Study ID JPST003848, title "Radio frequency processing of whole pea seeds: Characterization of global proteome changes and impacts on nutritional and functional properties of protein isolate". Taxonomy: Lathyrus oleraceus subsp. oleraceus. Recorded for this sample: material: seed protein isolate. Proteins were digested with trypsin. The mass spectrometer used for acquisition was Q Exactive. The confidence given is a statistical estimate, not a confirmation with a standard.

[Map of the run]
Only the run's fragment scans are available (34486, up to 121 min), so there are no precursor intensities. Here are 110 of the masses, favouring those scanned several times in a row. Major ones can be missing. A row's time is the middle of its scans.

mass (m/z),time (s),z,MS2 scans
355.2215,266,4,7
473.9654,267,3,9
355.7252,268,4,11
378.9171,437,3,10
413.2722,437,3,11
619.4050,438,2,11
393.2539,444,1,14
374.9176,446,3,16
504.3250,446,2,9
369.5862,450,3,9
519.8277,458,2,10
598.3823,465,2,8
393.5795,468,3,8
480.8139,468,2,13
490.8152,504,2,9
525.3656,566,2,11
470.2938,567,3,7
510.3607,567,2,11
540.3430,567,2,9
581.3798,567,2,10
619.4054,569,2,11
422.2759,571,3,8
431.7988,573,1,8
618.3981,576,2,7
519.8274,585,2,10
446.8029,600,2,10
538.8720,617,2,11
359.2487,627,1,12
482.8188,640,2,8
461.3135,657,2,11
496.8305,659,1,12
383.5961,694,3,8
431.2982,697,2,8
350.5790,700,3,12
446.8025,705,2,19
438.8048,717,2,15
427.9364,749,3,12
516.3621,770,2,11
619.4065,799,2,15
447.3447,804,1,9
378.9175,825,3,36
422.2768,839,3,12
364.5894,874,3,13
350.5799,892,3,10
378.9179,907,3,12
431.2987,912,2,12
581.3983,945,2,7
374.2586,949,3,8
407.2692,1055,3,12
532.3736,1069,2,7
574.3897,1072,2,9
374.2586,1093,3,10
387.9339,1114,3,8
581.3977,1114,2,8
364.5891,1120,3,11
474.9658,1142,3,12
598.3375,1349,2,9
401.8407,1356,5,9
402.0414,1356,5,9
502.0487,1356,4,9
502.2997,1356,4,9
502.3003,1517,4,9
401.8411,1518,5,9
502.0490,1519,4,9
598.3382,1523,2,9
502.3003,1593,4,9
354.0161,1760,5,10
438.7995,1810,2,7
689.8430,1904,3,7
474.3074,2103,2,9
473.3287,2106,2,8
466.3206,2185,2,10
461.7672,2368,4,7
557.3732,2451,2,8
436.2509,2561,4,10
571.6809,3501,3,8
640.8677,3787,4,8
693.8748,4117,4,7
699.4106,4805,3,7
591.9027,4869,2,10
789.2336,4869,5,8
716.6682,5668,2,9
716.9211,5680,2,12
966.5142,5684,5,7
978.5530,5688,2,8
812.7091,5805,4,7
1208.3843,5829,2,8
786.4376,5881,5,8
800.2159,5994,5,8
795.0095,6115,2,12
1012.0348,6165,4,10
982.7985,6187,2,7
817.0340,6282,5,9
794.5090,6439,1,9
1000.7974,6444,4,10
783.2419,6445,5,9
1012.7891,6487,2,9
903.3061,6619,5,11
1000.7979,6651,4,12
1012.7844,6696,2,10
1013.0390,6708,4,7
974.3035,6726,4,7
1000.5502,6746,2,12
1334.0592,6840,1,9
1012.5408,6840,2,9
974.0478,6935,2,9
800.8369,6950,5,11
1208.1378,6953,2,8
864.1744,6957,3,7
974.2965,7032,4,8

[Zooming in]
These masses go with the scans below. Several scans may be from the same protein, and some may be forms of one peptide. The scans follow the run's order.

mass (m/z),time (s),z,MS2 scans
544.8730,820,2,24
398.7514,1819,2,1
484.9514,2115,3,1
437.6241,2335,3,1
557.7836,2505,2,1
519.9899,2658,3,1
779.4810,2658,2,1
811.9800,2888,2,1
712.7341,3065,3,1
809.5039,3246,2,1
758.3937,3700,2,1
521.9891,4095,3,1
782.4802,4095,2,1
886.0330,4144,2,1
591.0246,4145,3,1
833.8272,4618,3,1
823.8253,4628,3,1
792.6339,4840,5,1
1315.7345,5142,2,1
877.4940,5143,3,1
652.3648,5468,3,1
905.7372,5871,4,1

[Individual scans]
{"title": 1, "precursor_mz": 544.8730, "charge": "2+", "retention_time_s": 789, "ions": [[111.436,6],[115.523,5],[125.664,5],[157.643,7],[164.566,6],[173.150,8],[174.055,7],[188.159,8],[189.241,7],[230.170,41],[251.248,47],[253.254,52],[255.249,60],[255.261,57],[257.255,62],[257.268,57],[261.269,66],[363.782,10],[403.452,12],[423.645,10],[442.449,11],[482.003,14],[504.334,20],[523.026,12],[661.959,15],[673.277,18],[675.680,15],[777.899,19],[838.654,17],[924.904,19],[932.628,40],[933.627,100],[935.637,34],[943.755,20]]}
Match: none found

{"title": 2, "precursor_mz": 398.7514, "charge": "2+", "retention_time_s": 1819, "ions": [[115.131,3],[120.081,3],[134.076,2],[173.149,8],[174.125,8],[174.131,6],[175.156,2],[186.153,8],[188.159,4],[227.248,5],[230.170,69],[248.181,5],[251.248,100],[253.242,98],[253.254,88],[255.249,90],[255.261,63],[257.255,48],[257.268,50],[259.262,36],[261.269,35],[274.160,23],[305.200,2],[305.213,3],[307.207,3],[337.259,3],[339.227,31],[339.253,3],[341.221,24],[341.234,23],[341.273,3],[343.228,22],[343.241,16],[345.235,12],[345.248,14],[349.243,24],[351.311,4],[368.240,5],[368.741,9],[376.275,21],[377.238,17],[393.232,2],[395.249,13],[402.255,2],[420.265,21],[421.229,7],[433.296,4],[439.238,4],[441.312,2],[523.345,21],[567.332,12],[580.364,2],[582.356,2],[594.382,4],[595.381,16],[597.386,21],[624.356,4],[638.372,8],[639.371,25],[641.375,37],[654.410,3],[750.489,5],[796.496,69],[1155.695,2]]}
Match: unknown

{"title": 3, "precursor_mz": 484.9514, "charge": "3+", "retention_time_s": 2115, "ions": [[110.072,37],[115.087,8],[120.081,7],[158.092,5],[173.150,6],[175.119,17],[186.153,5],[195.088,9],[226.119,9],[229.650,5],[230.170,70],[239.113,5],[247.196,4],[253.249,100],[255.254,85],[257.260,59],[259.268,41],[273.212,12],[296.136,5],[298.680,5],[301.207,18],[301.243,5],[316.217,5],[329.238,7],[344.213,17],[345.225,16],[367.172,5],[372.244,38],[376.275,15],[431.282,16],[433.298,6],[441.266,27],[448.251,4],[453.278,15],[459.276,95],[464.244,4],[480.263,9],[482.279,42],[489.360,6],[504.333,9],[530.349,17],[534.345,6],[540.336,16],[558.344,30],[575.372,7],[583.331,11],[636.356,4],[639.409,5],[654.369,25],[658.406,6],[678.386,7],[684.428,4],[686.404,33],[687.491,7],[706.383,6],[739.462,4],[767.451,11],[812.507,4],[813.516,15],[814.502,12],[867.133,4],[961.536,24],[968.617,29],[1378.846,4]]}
Match: [+229.1629]-AASVQLATHGIR (confidence 90%)
What each peak is:
175.12 y1
345.23 y3
482.28 y4
583.33 y5
654.37 y6
767.45 y7
301.21 b1
372.24 b2
459.28 b3
558.34 b4
686.40 b5
158.09 y1-NH3
636.36 y6-H2O
441.27 b3-H2O
540.34 b4-H2O
273.21 a1
431.28 a3
530.35 a4
658.41 a5
296.14 int. THG
367.17 int. ATHG
110.07 imm H
230.17 whole tag

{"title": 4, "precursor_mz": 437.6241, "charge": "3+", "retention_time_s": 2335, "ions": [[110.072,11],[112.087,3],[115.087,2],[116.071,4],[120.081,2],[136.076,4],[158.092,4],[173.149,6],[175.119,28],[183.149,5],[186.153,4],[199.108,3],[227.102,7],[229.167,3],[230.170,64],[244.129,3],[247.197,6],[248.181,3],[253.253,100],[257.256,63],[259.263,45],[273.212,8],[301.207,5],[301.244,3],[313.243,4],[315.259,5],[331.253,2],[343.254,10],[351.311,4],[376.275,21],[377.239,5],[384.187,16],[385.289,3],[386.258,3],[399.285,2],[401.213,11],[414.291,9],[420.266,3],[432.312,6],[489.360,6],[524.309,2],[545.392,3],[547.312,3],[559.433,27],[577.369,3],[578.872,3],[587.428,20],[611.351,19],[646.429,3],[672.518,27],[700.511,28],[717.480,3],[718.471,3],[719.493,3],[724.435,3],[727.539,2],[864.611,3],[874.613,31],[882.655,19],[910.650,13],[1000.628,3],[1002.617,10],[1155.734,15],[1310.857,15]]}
Match: [+229.1629]-K[+229.1629]IPIPER (confidence 95%)
What each peak is:
175.12 y1
401.21 y3
611.35 y5
724.44 y6
587.43 b1
700.51 b2
399.29 b3²⁺
910.65 b4
158.09 y1-NH3
384.19 y3-NH3
559.43 a1
672.52 a2
882.66 a4
1310.86 prec
112.09 imm R-NH3
230.17 whole tag

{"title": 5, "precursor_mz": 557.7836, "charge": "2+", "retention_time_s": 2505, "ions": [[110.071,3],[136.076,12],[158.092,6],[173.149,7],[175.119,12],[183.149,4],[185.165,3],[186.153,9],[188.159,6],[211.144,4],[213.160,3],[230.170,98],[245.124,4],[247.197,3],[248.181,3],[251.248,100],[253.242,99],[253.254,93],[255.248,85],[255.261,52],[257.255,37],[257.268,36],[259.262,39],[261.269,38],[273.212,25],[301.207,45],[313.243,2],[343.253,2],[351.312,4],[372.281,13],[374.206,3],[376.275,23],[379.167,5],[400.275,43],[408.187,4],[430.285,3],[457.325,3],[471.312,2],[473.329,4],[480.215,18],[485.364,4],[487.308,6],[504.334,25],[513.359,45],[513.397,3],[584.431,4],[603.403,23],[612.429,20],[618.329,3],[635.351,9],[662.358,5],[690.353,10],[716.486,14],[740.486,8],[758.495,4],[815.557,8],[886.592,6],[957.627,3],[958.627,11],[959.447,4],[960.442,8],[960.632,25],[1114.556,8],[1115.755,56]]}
Match: [+229.1629]-C[+45.9877]TPIYSR (confidence 90%)
What each peak is:
175.12 y1
635.35 y5
379.17 b1
480.22 b2
690.35 b4
158.09 y1-NH3
245.12 y2-NH3
408.19 y3-NH3
618.33 y5-NH3
662.36 a4
1114.56 prec
136.08 imm Y
230.17 whole tag

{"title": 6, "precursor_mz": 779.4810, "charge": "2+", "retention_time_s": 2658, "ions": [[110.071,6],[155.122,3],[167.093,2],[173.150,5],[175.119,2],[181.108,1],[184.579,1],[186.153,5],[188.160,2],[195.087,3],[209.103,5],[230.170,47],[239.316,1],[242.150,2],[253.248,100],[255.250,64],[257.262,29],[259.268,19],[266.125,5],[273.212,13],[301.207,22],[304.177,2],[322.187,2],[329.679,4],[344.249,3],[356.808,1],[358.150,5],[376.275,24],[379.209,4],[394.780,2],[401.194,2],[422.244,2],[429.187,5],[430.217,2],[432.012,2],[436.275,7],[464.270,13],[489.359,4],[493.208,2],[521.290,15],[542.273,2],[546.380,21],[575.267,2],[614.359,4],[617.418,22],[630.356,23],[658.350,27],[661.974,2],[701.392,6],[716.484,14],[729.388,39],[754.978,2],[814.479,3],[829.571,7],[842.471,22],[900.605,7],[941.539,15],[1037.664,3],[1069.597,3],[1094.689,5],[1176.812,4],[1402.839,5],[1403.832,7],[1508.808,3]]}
Match: [+229.1629]-AYGHALVAGIK[+229.1629] (confidence 99%)
What each peak is:
376.28 y1
489.36 y2
546.38 y3
617.42 y4
716.48 y5
829.57 y6
900.61 y7
1037.66 y8
1094.69 y9
301.21 b1
464.27 b2
521.29 b3
658.35 b4
729.39 b5
842.47 b6
941.54 b7
1069.60 b9
273.21 a1
436.28 a2
630.36 a4
701.39 a5
814.48 a6
167.09 int. GH-CO
181.11 int. HA-CO
195.09 int. GH
209.10 int. HA
242.15 int. AGI
266.13 int. GHA
322.19 int. HAL
358.15 int. YGH
379.21 int. GHAL
429.19 int. YGHA
110.07 imm H
230.17 whole tag

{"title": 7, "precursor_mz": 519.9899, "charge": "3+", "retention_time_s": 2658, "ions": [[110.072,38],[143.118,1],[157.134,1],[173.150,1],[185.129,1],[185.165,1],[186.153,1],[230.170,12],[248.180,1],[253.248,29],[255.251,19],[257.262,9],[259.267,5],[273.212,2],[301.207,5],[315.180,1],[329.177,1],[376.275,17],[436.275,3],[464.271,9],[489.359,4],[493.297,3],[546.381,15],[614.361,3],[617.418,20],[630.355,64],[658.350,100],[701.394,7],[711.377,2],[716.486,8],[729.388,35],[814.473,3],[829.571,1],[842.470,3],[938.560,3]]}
The same neutral mass as scan 6, in a different charge state and at about the same time. Shared peaks include that scan's b5, b6, y1, y2, y3, y4, y5 and y6.
Match: [+229.1629]-AYGHALVAGIK[+229.1629] (confidence 99%)
What each peak is:
376.28 y1
489.36 y2
546.38 y3
617.42 y4
716.49 y5
829.57 y6
301.21 b1
464.27 b2
658.35 b4
729.39 b5
842.47 b6
711.38 b5-H2O
273.21 a1
436.28 a2
493.30 a3
630.36 a4
701.39 a5
814.47 a6
157.13 int. AL-CO
185.13 int. AL
110.07 imm H
230.17 whole tag

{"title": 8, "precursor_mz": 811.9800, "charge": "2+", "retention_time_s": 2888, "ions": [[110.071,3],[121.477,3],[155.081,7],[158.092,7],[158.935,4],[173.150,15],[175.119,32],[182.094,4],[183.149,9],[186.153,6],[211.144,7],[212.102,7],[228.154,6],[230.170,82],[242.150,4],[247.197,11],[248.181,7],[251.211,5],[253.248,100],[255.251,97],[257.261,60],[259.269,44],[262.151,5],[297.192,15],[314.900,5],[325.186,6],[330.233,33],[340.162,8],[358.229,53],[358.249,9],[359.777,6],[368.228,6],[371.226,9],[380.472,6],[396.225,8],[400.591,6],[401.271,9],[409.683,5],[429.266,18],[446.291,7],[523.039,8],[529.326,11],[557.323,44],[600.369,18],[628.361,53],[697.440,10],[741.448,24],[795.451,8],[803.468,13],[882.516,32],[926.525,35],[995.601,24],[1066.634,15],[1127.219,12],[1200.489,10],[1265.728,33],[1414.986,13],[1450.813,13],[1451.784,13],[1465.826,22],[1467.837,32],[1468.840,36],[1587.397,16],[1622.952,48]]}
Match: [+229.1629]-QAQALAGGPLIQAR (confidence 99%)
What each peak is:
175.12 y1
697.44 y6
882.52 y9
995.60 y10
1066.63 y11
1265.73 y13
358.23 b1
429.27 b2
557.32 b3
628.36 b4
741.45 b5
926.53 b8
158.09 y1-NH3
795.45 b6-NH3
330.23 a1
401.27 a2
529.33 a3
600.37 a4
803.47 prec-NH3²⁺
1622.95 prec
212.10 int. GGP
242.15 int. LAG
325.19 int. GGPL
230.17 whole tag

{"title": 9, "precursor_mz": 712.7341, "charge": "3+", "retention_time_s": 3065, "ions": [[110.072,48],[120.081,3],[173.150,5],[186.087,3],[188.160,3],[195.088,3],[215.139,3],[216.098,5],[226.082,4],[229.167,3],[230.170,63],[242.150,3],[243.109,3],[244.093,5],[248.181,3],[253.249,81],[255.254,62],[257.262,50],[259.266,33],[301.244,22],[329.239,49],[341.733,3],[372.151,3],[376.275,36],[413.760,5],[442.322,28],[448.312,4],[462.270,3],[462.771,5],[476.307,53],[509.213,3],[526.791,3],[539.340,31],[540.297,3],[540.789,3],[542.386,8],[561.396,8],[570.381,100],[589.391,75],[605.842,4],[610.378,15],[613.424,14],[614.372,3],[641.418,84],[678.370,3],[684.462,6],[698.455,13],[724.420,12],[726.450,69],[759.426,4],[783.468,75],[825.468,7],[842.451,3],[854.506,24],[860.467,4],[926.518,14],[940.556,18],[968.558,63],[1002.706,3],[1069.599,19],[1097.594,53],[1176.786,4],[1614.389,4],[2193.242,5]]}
Match: [+229.1629]-VFIHGANEITTNAYK[+229.1629] (confidence 99%)
What each peak is:
376.28 y1
539.34 y2
610.38 y3
724.42 y4
825.47 y5
926.52 y6
329.24 b1
476.31 b2
589.39 b3
726.45 b4
783.47 b5
854.51 b6
968.56 b7
1097.59 b8
605.84 b9²⁺
540.30 b8-H2O²⁺
540.79 b8-NH3²⁺
301.24 a1
448.31 a2
561.40 a3
698.46 a4
940.56 a7
1069.60 a8
186.09 int. AN
195.09 int. HG
215.14 int. IT
216.10 int. TN
226.08 int. NE-H2O
243.11 int. GAN
244.09 int. NE
372.15 int. GANE
110.07 imm H
120.08 imm F
230.17 whole tag

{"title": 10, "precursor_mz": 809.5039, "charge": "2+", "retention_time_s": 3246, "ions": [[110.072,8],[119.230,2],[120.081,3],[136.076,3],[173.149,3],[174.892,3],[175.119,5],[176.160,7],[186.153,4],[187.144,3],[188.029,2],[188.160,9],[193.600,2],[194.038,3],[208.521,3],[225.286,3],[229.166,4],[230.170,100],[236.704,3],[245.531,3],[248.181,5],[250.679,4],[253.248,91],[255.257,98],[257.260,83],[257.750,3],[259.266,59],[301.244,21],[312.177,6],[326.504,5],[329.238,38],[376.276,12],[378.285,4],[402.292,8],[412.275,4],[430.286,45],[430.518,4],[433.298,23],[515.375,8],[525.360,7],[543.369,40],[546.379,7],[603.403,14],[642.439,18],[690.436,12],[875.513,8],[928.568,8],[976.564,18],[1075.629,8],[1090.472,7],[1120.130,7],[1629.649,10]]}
Match: [+229.1629]-VTIVTGGASGIGK[+229.1629] (confidence 99%)
What each peak is:
376.28 y1
433.30 y2
546.38 y3
603.40 y4
690.44 y5
875.51 y8
976.56 y9
1075.63 y10
329.24 b1
430.29 b2
543.37 b3
642.44 b4
928.57 b8
412.28 b2-H2O
525.36 b3-H2O
301.24 a1
402.29 a2
515.38 a3
230.17 whole tag

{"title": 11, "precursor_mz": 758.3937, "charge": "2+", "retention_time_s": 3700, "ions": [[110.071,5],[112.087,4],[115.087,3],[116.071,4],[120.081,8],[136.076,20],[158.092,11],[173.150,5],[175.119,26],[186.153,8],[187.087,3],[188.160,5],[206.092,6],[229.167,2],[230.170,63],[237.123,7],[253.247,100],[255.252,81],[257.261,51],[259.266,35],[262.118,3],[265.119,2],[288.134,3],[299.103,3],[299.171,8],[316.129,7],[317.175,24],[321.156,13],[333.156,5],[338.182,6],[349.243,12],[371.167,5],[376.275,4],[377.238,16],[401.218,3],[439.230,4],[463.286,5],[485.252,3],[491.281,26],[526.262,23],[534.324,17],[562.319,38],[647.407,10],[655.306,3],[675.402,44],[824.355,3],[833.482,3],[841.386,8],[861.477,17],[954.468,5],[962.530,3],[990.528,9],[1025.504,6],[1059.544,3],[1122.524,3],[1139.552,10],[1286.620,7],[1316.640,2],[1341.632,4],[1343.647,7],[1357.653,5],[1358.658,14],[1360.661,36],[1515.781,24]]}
Match: [+229.1629]-FNALWESTYR (confidence 99%)
What each peak is:
175.12 y1
338.18 y2
439.23 y3
526.26 y4
655.31 y5
841.39 y6
954.47 y7
1025.50 y8
1139.55 y9
377.24 b1
491.28 b2
562.32 b3
675.40 b4
861.48 b5
990.53 b6
158.09 y1-NH3
321.16 y2-NH3
824.36 y6-NH3
1122.52 y9-NH3
1059.54 b7-H2O
349.24 a1
463.29 a2
534.32 a3
647.41 a4
833.48 a5
962.53 a6
1515.78 prec
299.17 int. NAL
485.25 int. NALW
112.09 imm R-NH3
120.08 imm F
136.08 imm Y
230.17 whole tag

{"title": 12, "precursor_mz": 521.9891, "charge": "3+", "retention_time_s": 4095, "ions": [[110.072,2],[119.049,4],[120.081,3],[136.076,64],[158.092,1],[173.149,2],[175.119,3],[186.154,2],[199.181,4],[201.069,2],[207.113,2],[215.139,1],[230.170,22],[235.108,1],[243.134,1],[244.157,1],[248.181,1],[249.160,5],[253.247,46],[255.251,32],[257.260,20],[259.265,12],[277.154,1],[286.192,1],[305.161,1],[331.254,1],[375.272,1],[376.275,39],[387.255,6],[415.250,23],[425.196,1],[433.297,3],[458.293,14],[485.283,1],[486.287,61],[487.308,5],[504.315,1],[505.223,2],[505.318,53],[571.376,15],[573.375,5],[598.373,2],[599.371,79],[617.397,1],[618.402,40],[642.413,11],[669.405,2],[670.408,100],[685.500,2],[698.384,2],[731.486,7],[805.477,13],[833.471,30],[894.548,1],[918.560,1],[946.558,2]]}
Match: [+229.1629]-GQALAYLLEK[+229.1629] (confidence 99%)
What each peak is:
376.28 y1
505.32 y2
618.40 y3
731.49 y4
894.55 y5
415.25 b2
486.29 b3
599.37 b4
670.41 b5
833.47 b6
946.56 b7
487.31 y2-H2O
244.16 y2-H2O²⁺
387.26 a2
458.29 a3
571.38 a4
642.41 a5
805.48 a6
918.56 a7
207.11 int. AY-CO
215.14 int. LE-CO
235.11 int. AY
243.13 int. LE
249.16 int. YL-CO
277.15 int. YL
136.08 imm Y
230.17 whole tag

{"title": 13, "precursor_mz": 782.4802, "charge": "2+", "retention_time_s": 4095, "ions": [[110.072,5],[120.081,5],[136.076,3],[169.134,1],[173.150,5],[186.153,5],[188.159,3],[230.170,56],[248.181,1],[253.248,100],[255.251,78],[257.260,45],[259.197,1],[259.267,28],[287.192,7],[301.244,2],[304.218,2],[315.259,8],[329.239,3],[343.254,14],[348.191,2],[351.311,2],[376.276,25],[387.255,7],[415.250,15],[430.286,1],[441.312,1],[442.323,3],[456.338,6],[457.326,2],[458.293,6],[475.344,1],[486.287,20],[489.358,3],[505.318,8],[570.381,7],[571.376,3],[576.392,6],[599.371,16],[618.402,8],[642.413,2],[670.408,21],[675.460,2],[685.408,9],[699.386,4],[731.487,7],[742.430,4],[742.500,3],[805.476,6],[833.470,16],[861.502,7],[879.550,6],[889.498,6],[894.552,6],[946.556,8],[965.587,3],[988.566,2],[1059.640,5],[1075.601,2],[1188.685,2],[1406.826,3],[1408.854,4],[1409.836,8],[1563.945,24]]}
Same neutral mass as scan 12, at another charge and at about the same time. Recurring here: scan 12's b5, b6, b7, y1, y2, y3, y4 and y5.
Match: [+229.1629]-GQALAYLLEK[+229.1629] (confidence 99%)
What each peak is:
376.28 y1
505.32 y2
618.40 y3
731.49 y4
894.55 y5
965.59 y6
287.19 b1
415.25 b2
486.29 b3
599.37 b4
670.41 b5
833.47 b6
946.56 b7
1059.64 b8
1188.69 b9
259.20 a1
387.26 a2
458.29 a3
571.38 a4
642.41 a5
805.48 a6
1563.95 prec
348.19 int. LAY
136.08 imm Y
230.17 whole tag

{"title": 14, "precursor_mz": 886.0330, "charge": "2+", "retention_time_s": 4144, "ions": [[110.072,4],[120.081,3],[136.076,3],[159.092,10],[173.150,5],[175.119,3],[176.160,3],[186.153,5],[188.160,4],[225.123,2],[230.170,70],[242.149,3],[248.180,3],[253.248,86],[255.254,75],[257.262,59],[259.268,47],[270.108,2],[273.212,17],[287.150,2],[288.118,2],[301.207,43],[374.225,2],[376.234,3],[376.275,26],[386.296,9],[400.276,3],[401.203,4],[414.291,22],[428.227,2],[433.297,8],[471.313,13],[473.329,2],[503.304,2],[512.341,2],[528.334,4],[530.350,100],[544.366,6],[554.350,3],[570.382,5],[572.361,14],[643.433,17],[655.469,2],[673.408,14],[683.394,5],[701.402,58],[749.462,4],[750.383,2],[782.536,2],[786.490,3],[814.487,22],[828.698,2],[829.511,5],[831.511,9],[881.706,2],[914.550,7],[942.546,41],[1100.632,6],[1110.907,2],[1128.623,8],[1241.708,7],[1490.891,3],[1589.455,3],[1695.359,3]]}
Match: [+229.1629]-AIGTEIQWLPGK[+229.1629] (confidence 99%)
What each peak is:
376.28 y1
433.30 y2
530.35 y3
643.43 y4
829.51 y5
301.21 b1
414.29 b2
471.31 b3
572.36 b4
701.40 b5
814.49 b6
942.55 b7
1128.62 b8
1241.71 b9
512.34 y3-H2O
554.35 b4-H2O
683.39 b5-H2O
273.21 a1
386.30 a2
544.37 a4
673.41 a5
786.49 a6
914.55 a7
1100.63 a8
242.15 int. IQ
270.11 int. GTE-H2O
288.12 int. GTE
401.20 int. IGTE
428.23 int. IQW
159.09 imm W
230.17 whole tag

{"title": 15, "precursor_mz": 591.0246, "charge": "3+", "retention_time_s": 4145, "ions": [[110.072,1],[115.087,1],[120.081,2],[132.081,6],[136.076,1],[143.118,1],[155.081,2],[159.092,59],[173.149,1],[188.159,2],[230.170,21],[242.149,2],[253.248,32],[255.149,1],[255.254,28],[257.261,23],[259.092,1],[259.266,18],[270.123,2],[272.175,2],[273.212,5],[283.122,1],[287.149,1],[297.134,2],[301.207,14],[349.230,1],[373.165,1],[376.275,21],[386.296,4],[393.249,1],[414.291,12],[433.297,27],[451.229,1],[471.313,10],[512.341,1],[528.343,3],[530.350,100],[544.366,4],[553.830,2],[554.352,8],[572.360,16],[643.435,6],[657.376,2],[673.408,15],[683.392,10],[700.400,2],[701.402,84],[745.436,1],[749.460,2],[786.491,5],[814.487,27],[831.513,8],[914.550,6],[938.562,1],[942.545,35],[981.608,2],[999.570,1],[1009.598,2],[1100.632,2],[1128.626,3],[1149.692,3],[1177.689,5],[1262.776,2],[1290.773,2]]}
The same neutral mass as scan 14, at another charge and at about the same time. Shared peaks include that scan's b5, b6, b7, b8, y1, y2, y3 and y4.
Match: [+229.1629]-AIGTEIQWLPGK[+229.1629] (confidence 99%)
What each peak is:
376.28 y1
433.30 y2
530.35 y3
643.44 y4
301.21 b1
414.29 b2
471.31 b3
572.36 b4
701.40 b5
814.49 b6
942.55 b7
1128.63 b8
512.34 y3-H2O
554.35 b4-H2O
683.39 b5-H2O
273.21 a1
386.30 a2
544.37 a4
673.41 a5
786.49 a6
914.55 a7
1100.63 a8
155.08 int. PG
242.15 int. IQ
159.09 imm W
230.17 whole tag

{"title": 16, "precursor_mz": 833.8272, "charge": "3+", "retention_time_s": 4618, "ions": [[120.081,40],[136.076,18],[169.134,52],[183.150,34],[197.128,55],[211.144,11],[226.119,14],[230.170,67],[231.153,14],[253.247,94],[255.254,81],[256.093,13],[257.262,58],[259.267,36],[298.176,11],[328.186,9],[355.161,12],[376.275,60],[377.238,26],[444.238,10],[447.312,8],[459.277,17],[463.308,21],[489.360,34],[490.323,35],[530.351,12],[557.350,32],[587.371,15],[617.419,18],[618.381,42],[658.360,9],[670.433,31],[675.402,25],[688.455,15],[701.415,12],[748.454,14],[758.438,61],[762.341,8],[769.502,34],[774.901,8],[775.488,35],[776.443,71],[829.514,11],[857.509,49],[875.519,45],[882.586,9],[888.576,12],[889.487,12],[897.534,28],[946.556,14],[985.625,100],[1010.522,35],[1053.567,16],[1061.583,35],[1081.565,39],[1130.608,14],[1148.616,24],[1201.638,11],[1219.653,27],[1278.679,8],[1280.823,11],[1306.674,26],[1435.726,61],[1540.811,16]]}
Match: [+229.1629]-FIQGTVADSAPVVPISAQLK[+229.1629] (confidence 99%)
What each peak is:
376.28 y1
489.36 y2
617.42 y3
688.46 y4
775.49 y5
888.58 y6
985.63 y7
1280.82 y10
377.24 b1
490.32 b2
618.38 b3
675.40 b4
875.52 b6
946.56 b7
1061.58 b8
1148.62 b9
1219.65 b10
758.44 b5-H2O
857.51 b6-H2O
1130.61 b9-H2O
1201.64 b10-H2O
169.13 int. PV-CO
183.15 int. PI-CO
197.13 int. PV
211.14 int. PI
298.18 int. PIS
120.08 imm F
230.17 whole tag

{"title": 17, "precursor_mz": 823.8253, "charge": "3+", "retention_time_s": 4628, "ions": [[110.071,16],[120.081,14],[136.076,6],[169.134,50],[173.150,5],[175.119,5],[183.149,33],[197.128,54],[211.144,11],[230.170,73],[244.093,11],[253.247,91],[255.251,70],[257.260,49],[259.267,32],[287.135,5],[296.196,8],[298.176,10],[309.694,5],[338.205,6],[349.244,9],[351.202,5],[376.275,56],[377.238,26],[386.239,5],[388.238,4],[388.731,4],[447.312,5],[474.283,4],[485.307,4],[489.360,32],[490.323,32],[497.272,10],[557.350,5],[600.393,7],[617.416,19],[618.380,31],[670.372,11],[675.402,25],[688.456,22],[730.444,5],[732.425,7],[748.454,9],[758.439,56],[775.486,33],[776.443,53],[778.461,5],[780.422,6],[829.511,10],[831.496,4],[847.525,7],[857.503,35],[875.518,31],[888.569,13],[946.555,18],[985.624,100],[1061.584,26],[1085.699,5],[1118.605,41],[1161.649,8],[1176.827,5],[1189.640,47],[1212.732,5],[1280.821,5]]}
Match: [+229.1629]-FIQGTVADGAPVVPISAQLK[+229.1629] (confidence 99%)
What each peak is:
376.28 y1
489.36 y2
617.42 y3
688.46 y4
775.49 y5
888.57 y6
985.62 y7
1280.82 y10
377.24 b1
490.32 b2
618.38 b3
675.40 b4
776.44 b5
875.52 b6
946.56 b7
1061.58 b8
1118.61 b9
1189.64 b10
600.39 y3-NH3
758.44 b5-H2O
857.50 b6-H2O
349.24 a1
748.45 a5
847.53 a6
1161.65 a10
169.13 int. PV-CO
183.15 int. PI-CO
197.13 int. PV
211.14 int. PI
244.09 int. ADG
287.14 int. QGT
296.20 int. PVV
298.18 int. PIS
497.27 int. PISAQ
120.08 imm F
230.17 whole tag

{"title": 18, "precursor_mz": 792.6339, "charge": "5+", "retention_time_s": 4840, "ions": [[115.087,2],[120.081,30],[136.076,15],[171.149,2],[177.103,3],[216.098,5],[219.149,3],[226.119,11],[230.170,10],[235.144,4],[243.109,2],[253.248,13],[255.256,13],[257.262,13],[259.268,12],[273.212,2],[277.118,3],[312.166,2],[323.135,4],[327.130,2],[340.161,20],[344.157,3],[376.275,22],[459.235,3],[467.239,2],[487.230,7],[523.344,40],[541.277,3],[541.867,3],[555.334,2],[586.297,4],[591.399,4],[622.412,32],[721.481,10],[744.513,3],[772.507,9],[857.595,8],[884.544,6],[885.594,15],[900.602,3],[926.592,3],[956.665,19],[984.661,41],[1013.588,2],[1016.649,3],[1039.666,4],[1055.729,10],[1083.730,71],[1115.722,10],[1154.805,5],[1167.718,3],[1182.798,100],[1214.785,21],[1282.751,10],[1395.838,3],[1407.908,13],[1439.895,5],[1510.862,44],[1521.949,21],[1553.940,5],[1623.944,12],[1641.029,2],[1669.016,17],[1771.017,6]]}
Match: not identified

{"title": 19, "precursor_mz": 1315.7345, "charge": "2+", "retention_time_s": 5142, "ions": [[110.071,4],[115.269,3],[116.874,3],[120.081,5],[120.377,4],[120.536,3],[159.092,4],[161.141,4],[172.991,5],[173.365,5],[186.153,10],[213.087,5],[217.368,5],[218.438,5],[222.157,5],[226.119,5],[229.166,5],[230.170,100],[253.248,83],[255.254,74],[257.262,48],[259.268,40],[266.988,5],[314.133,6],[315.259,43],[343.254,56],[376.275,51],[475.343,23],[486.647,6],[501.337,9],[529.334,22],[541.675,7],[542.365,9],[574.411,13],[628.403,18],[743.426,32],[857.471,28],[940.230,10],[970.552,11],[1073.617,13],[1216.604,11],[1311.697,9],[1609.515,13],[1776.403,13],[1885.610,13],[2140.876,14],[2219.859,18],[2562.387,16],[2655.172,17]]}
Match: [+229.1629]-IWVDNISATQISPDTWVVK[+229.1629] (confidence 99%)
What each peak is:
376.28 y1
475.34 y2
574.41 y3
1073.62 y7
343.25 b1
529.33 b2
628.40 b3
743.43 b4
857.47 b5
970.55 b6
315.26 a1
501.34 a2
314.13 int. PDT
159.09 imm W
230.17 whole tag

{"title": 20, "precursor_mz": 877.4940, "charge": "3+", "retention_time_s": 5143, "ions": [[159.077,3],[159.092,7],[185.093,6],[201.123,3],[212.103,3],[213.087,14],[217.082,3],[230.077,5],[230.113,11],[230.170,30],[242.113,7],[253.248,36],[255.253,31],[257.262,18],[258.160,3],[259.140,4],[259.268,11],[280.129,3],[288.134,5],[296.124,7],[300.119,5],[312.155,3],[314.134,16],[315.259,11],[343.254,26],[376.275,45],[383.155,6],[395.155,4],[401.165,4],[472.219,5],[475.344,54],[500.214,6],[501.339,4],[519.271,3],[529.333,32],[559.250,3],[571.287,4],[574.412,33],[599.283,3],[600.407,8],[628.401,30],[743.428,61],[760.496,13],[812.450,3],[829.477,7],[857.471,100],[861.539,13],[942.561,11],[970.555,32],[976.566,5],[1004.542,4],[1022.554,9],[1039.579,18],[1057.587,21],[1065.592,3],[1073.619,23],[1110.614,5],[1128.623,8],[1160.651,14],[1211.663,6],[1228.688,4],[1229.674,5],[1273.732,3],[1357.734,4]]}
The same neutral mass as scan 19, at another charge and at about the same time. Recurring here: scan 19's b3, b4, b5, b6, y1, y2, y3 and y7.
Match: [+229.1629]-IWVDNISATQISPDTWVVK[+229.1629] (confidence 99%)
What each peak is:
376.28 y1
475.34 y2
574.41 y3
760.50 y4
861.54 y5
976.57 y6
1073.62 y7
1160.65 y8
1273.73 y9
343.25 b1
529.33 b2
628.40 b3
743.43 b4
857.47 b5
970.56 b6
1057.59 b7
1128.62 b8
1229.67 b9
1357.73 b10
1039.58 b7-H2O
1110.61 b8-H2O
1211.66 b9-H2O
315.26 a1
501.34 a2
600.41 a3
829.48 a5
942.56 a6
159.08 int. SA
185.09 int. SP
201.12 int. IS
212.10 int. TQ-H2O
213.09 int. PD
217.08 int. DT
230.08 int. DN
230.11 int. TQ
288.13 int. TW
296.12 int. PDT-H2O
300.12 int. SPD
314.13 int. PDT
401.17 int. SPDT
500.21 int. PDTW
599.28 int. PDTWV
159.09 imm W
230.17 whole tag

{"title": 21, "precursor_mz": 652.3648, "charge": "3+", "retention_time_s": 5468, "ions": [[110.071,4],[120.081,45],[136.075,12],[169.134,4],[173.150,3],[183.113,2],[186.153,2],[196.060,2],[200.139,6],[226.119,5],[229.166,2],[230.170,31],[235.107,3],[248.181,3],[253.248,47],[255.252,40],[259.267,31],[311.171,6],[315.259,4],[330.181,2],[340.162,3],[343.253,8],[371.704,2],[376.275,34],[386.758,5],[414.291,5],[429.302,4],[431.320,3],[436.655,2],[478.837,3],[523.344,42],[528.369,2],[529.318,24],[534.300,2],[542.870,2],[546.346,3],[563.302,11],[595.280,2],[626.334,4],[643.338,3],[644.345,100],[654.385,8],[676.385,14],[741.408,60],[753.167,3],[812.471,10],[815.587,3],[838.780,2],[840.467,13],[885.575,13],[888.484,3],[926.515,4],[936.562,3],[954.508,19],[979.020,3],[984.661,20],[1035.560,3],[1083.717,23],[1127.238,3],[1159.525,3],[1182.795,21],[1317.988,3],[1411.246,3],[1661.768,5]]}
Match: [+229.1629]-LADDPVNLFSMFK[+229.1629] (confidence 99%)
What each peak is:
376.28 y1
523.34 y2
654.39 y3
888.48 y5
343.25 b1
414.29 b2
529.32 b3
644.35 b4
840.47 b6
954.51 b7
626.33 b4-H2O
315.26 a1
812.47 a6
926.52 a7
235.11 int. FS
311.17 int. PVN
120.08 imm F
230.17 whole tag

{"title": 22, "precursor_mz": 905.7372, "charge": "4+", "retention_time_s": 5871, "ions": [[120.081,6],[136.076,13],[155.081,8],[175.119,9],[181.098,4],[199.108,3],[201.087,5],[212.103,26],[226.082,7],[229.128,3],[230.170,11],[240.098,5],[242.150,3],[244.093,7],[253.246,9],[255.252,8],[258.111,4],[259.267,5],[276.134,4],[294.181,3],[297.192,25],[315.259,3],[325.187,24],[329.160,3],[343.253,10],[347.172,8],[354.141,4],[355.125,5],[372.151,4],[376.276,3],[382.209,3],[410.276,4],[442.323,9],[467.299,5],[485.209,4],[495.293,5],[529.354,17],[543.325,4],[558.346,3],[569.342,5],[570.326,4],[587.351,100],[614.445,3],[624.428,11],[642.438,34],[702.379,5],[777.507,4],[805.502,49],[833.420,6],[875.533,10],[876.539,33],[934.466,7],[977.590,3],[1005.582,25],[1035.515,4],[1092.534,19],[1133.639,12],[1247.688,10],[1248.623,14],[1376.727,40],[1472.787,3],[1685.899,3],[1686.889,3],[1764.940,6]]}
Match: [+229.1629]-IVSLYAEQNELQFAVPGGLIGVGTTMDPTLTR (confidence 99%)
What each peak is:
175.12 y1
587.35 y5
294.18 y5²⁺
702.38 y6
833.42 y7
934.47 y8
1035.52 y9
1092.53 y10
1248.62 y12
1685.90 y17
343.25 b1
442.32 b2
529.35 b3
642.44 b4
805.50 b5
876.54 b6
1005.58 b7
1133.64 b8
1247.69 b9
1376.73 b10
1764.94 b13
569.34 y5-H2O
570.33 y5-NH3
624.43 b4-H2O
1472.79 b11-NH3
315.26 a1
614.45 a4
777.51 a5
977.59 a7
155.08 int. PG
181.10 int. PT-H2O
199.11 int. PT
201.09 int. AE
212.10 int. PGG
226.08 int. NE-H2O
242.15 int. LQ
244.09 int. NE
276.13 int. QF
325.19 int. AVPG
347.17 int. QFA
354.14 int. EQN-H2O
372.15 int. EQN
495.29 int. PGGLIG
120.08 imm F
136.08 imm Y
230.17 whole tag
1686.89 y17 isotope

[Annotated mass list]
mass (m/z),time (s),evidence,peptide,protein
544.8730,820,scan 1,unknown,-
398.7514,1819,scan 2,unknown,-
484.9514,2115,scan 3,[+229.1629]-AASVQLATHGIR,a variant or close relative of Short-chain alcohol dehydrogenase (A0A9D5BH61)
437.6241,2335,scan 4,[+229.1629]-K[+229.1629]IPIPER,protein-synthesizing GTPase (A0A9D4YLI5)
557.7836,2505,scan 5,[+229.1629]-C[+45.9877]TPIYSR,protein-synthesizing GTPase (A0A9D4YLI5)
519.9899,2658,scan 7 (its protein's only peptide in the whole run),[+229.1629]-AYGHALVAGIK[+229.1629],60S ribosomal protein L27 (A0A9D5BME2) (rests on one peptide)
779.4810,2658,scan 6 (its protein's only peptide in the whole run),[+229.1629]-AYGHALVAGIK[+229.1629],60S ribosomal protein L27 (A0A9D5BME2) (rests on one peptide)
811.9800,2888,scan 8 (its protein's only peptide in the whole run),[+229.1629]-QAQALAGGPLIQAR,SAM domain-containing protein (A0A9D4WM32) (rests on one peptide)
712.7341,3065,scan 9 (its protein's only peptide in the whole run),[+229.1629]-VFIHGANEITTNAYK[+229.1629],Indole-3-acetate O-methyltransferase 1 (A0A9D4WWU1) (rests on one peptide)
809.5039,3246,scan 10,[+229.1629]-VTIVTGGASGIGK[+229.1629],Short-chain alcohol dehydrogenase (A0A9D5BH61)
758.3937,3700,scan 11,[+229.1629]-FNALWESTYR,Sucrose-phosphatase (A0A9D4W606)
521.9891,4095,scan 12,[+229.1629]-GQALAYLLEK[+229.1629],Sucrose-phosphatase (A0A9D4W606)
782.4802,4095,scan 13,[+229.1629]-GQALAYLLEK[+229.1629],Sucrose-phosphatase (A0A9D4W606)
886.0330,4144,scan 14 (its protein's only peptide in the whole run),[+229.1629]-AIGTEIQWLPGK[+229.1629],Nucleosome assembly protein 1 (A0A9D5GYE0) (rests on one peptide)
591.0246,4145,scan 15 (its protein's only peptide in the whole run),[+229.1629]-AIGTEIQWLPGK[+229.1629],Nucleosome assembly protein 1 (A0A9D5GYE0) (rests on one peptide)
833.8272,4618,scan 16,[+229.1629]-FIQGTVADSAPVVPISAQLK[+229.1629],protein-synthesizing GTPase (A0A9D4YLI5)
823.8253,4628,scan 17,[+229.1629]-FIQGTVADGAPVVPISAQLK[+229.1629],a variant or close relative of protein-synthesizing GTPase (A0A9D4YLI5)
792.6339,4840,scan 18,unknown,-
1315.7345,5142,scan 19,[+229.1629]-IWVDNISATQISPDTWVVK[+229.1629],Sucrose-phosphatase (A0A9D4W606)
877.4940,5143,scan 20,[+229.1629]-IWVDNISATQISPDTWVVK[+229.1629],Sucrose-phosphatase (A0A9D4W606)
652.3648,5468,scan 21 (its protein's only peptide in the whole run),[+229.1629]-LADDPVNLFSMFK[+229.1629],Alpha-mannosidase (A0A9D5BGF9) (rests on one peptide)
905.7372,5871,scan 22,[+229.1629]-IVSLYAEQNELQFAVPGGLIGVGTTMDPTLTR,protein-synthesizing GTPase (A0A9D4YLI5)

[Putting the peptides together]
- Scans 3 and 10: 2 peptides of Short-chain alcohol dehydrogenase (KIW84_012208, A0A9D5BH61) or of its close relatives.
- Scans 4, 5, 16, 17 and 22: 5 peptides of protein-synthesizing GTPase (KIW84_010180, A0A9D4YLI5) or of its close relatives.
- Scans 11, 12, 13, 19 and 20: 3 peptides of Sucrose-phosphatase (KIW84_062492, A0A9D4W606). These scans cover residues 34-43, 177-186 and 354-372 of its 419 residues.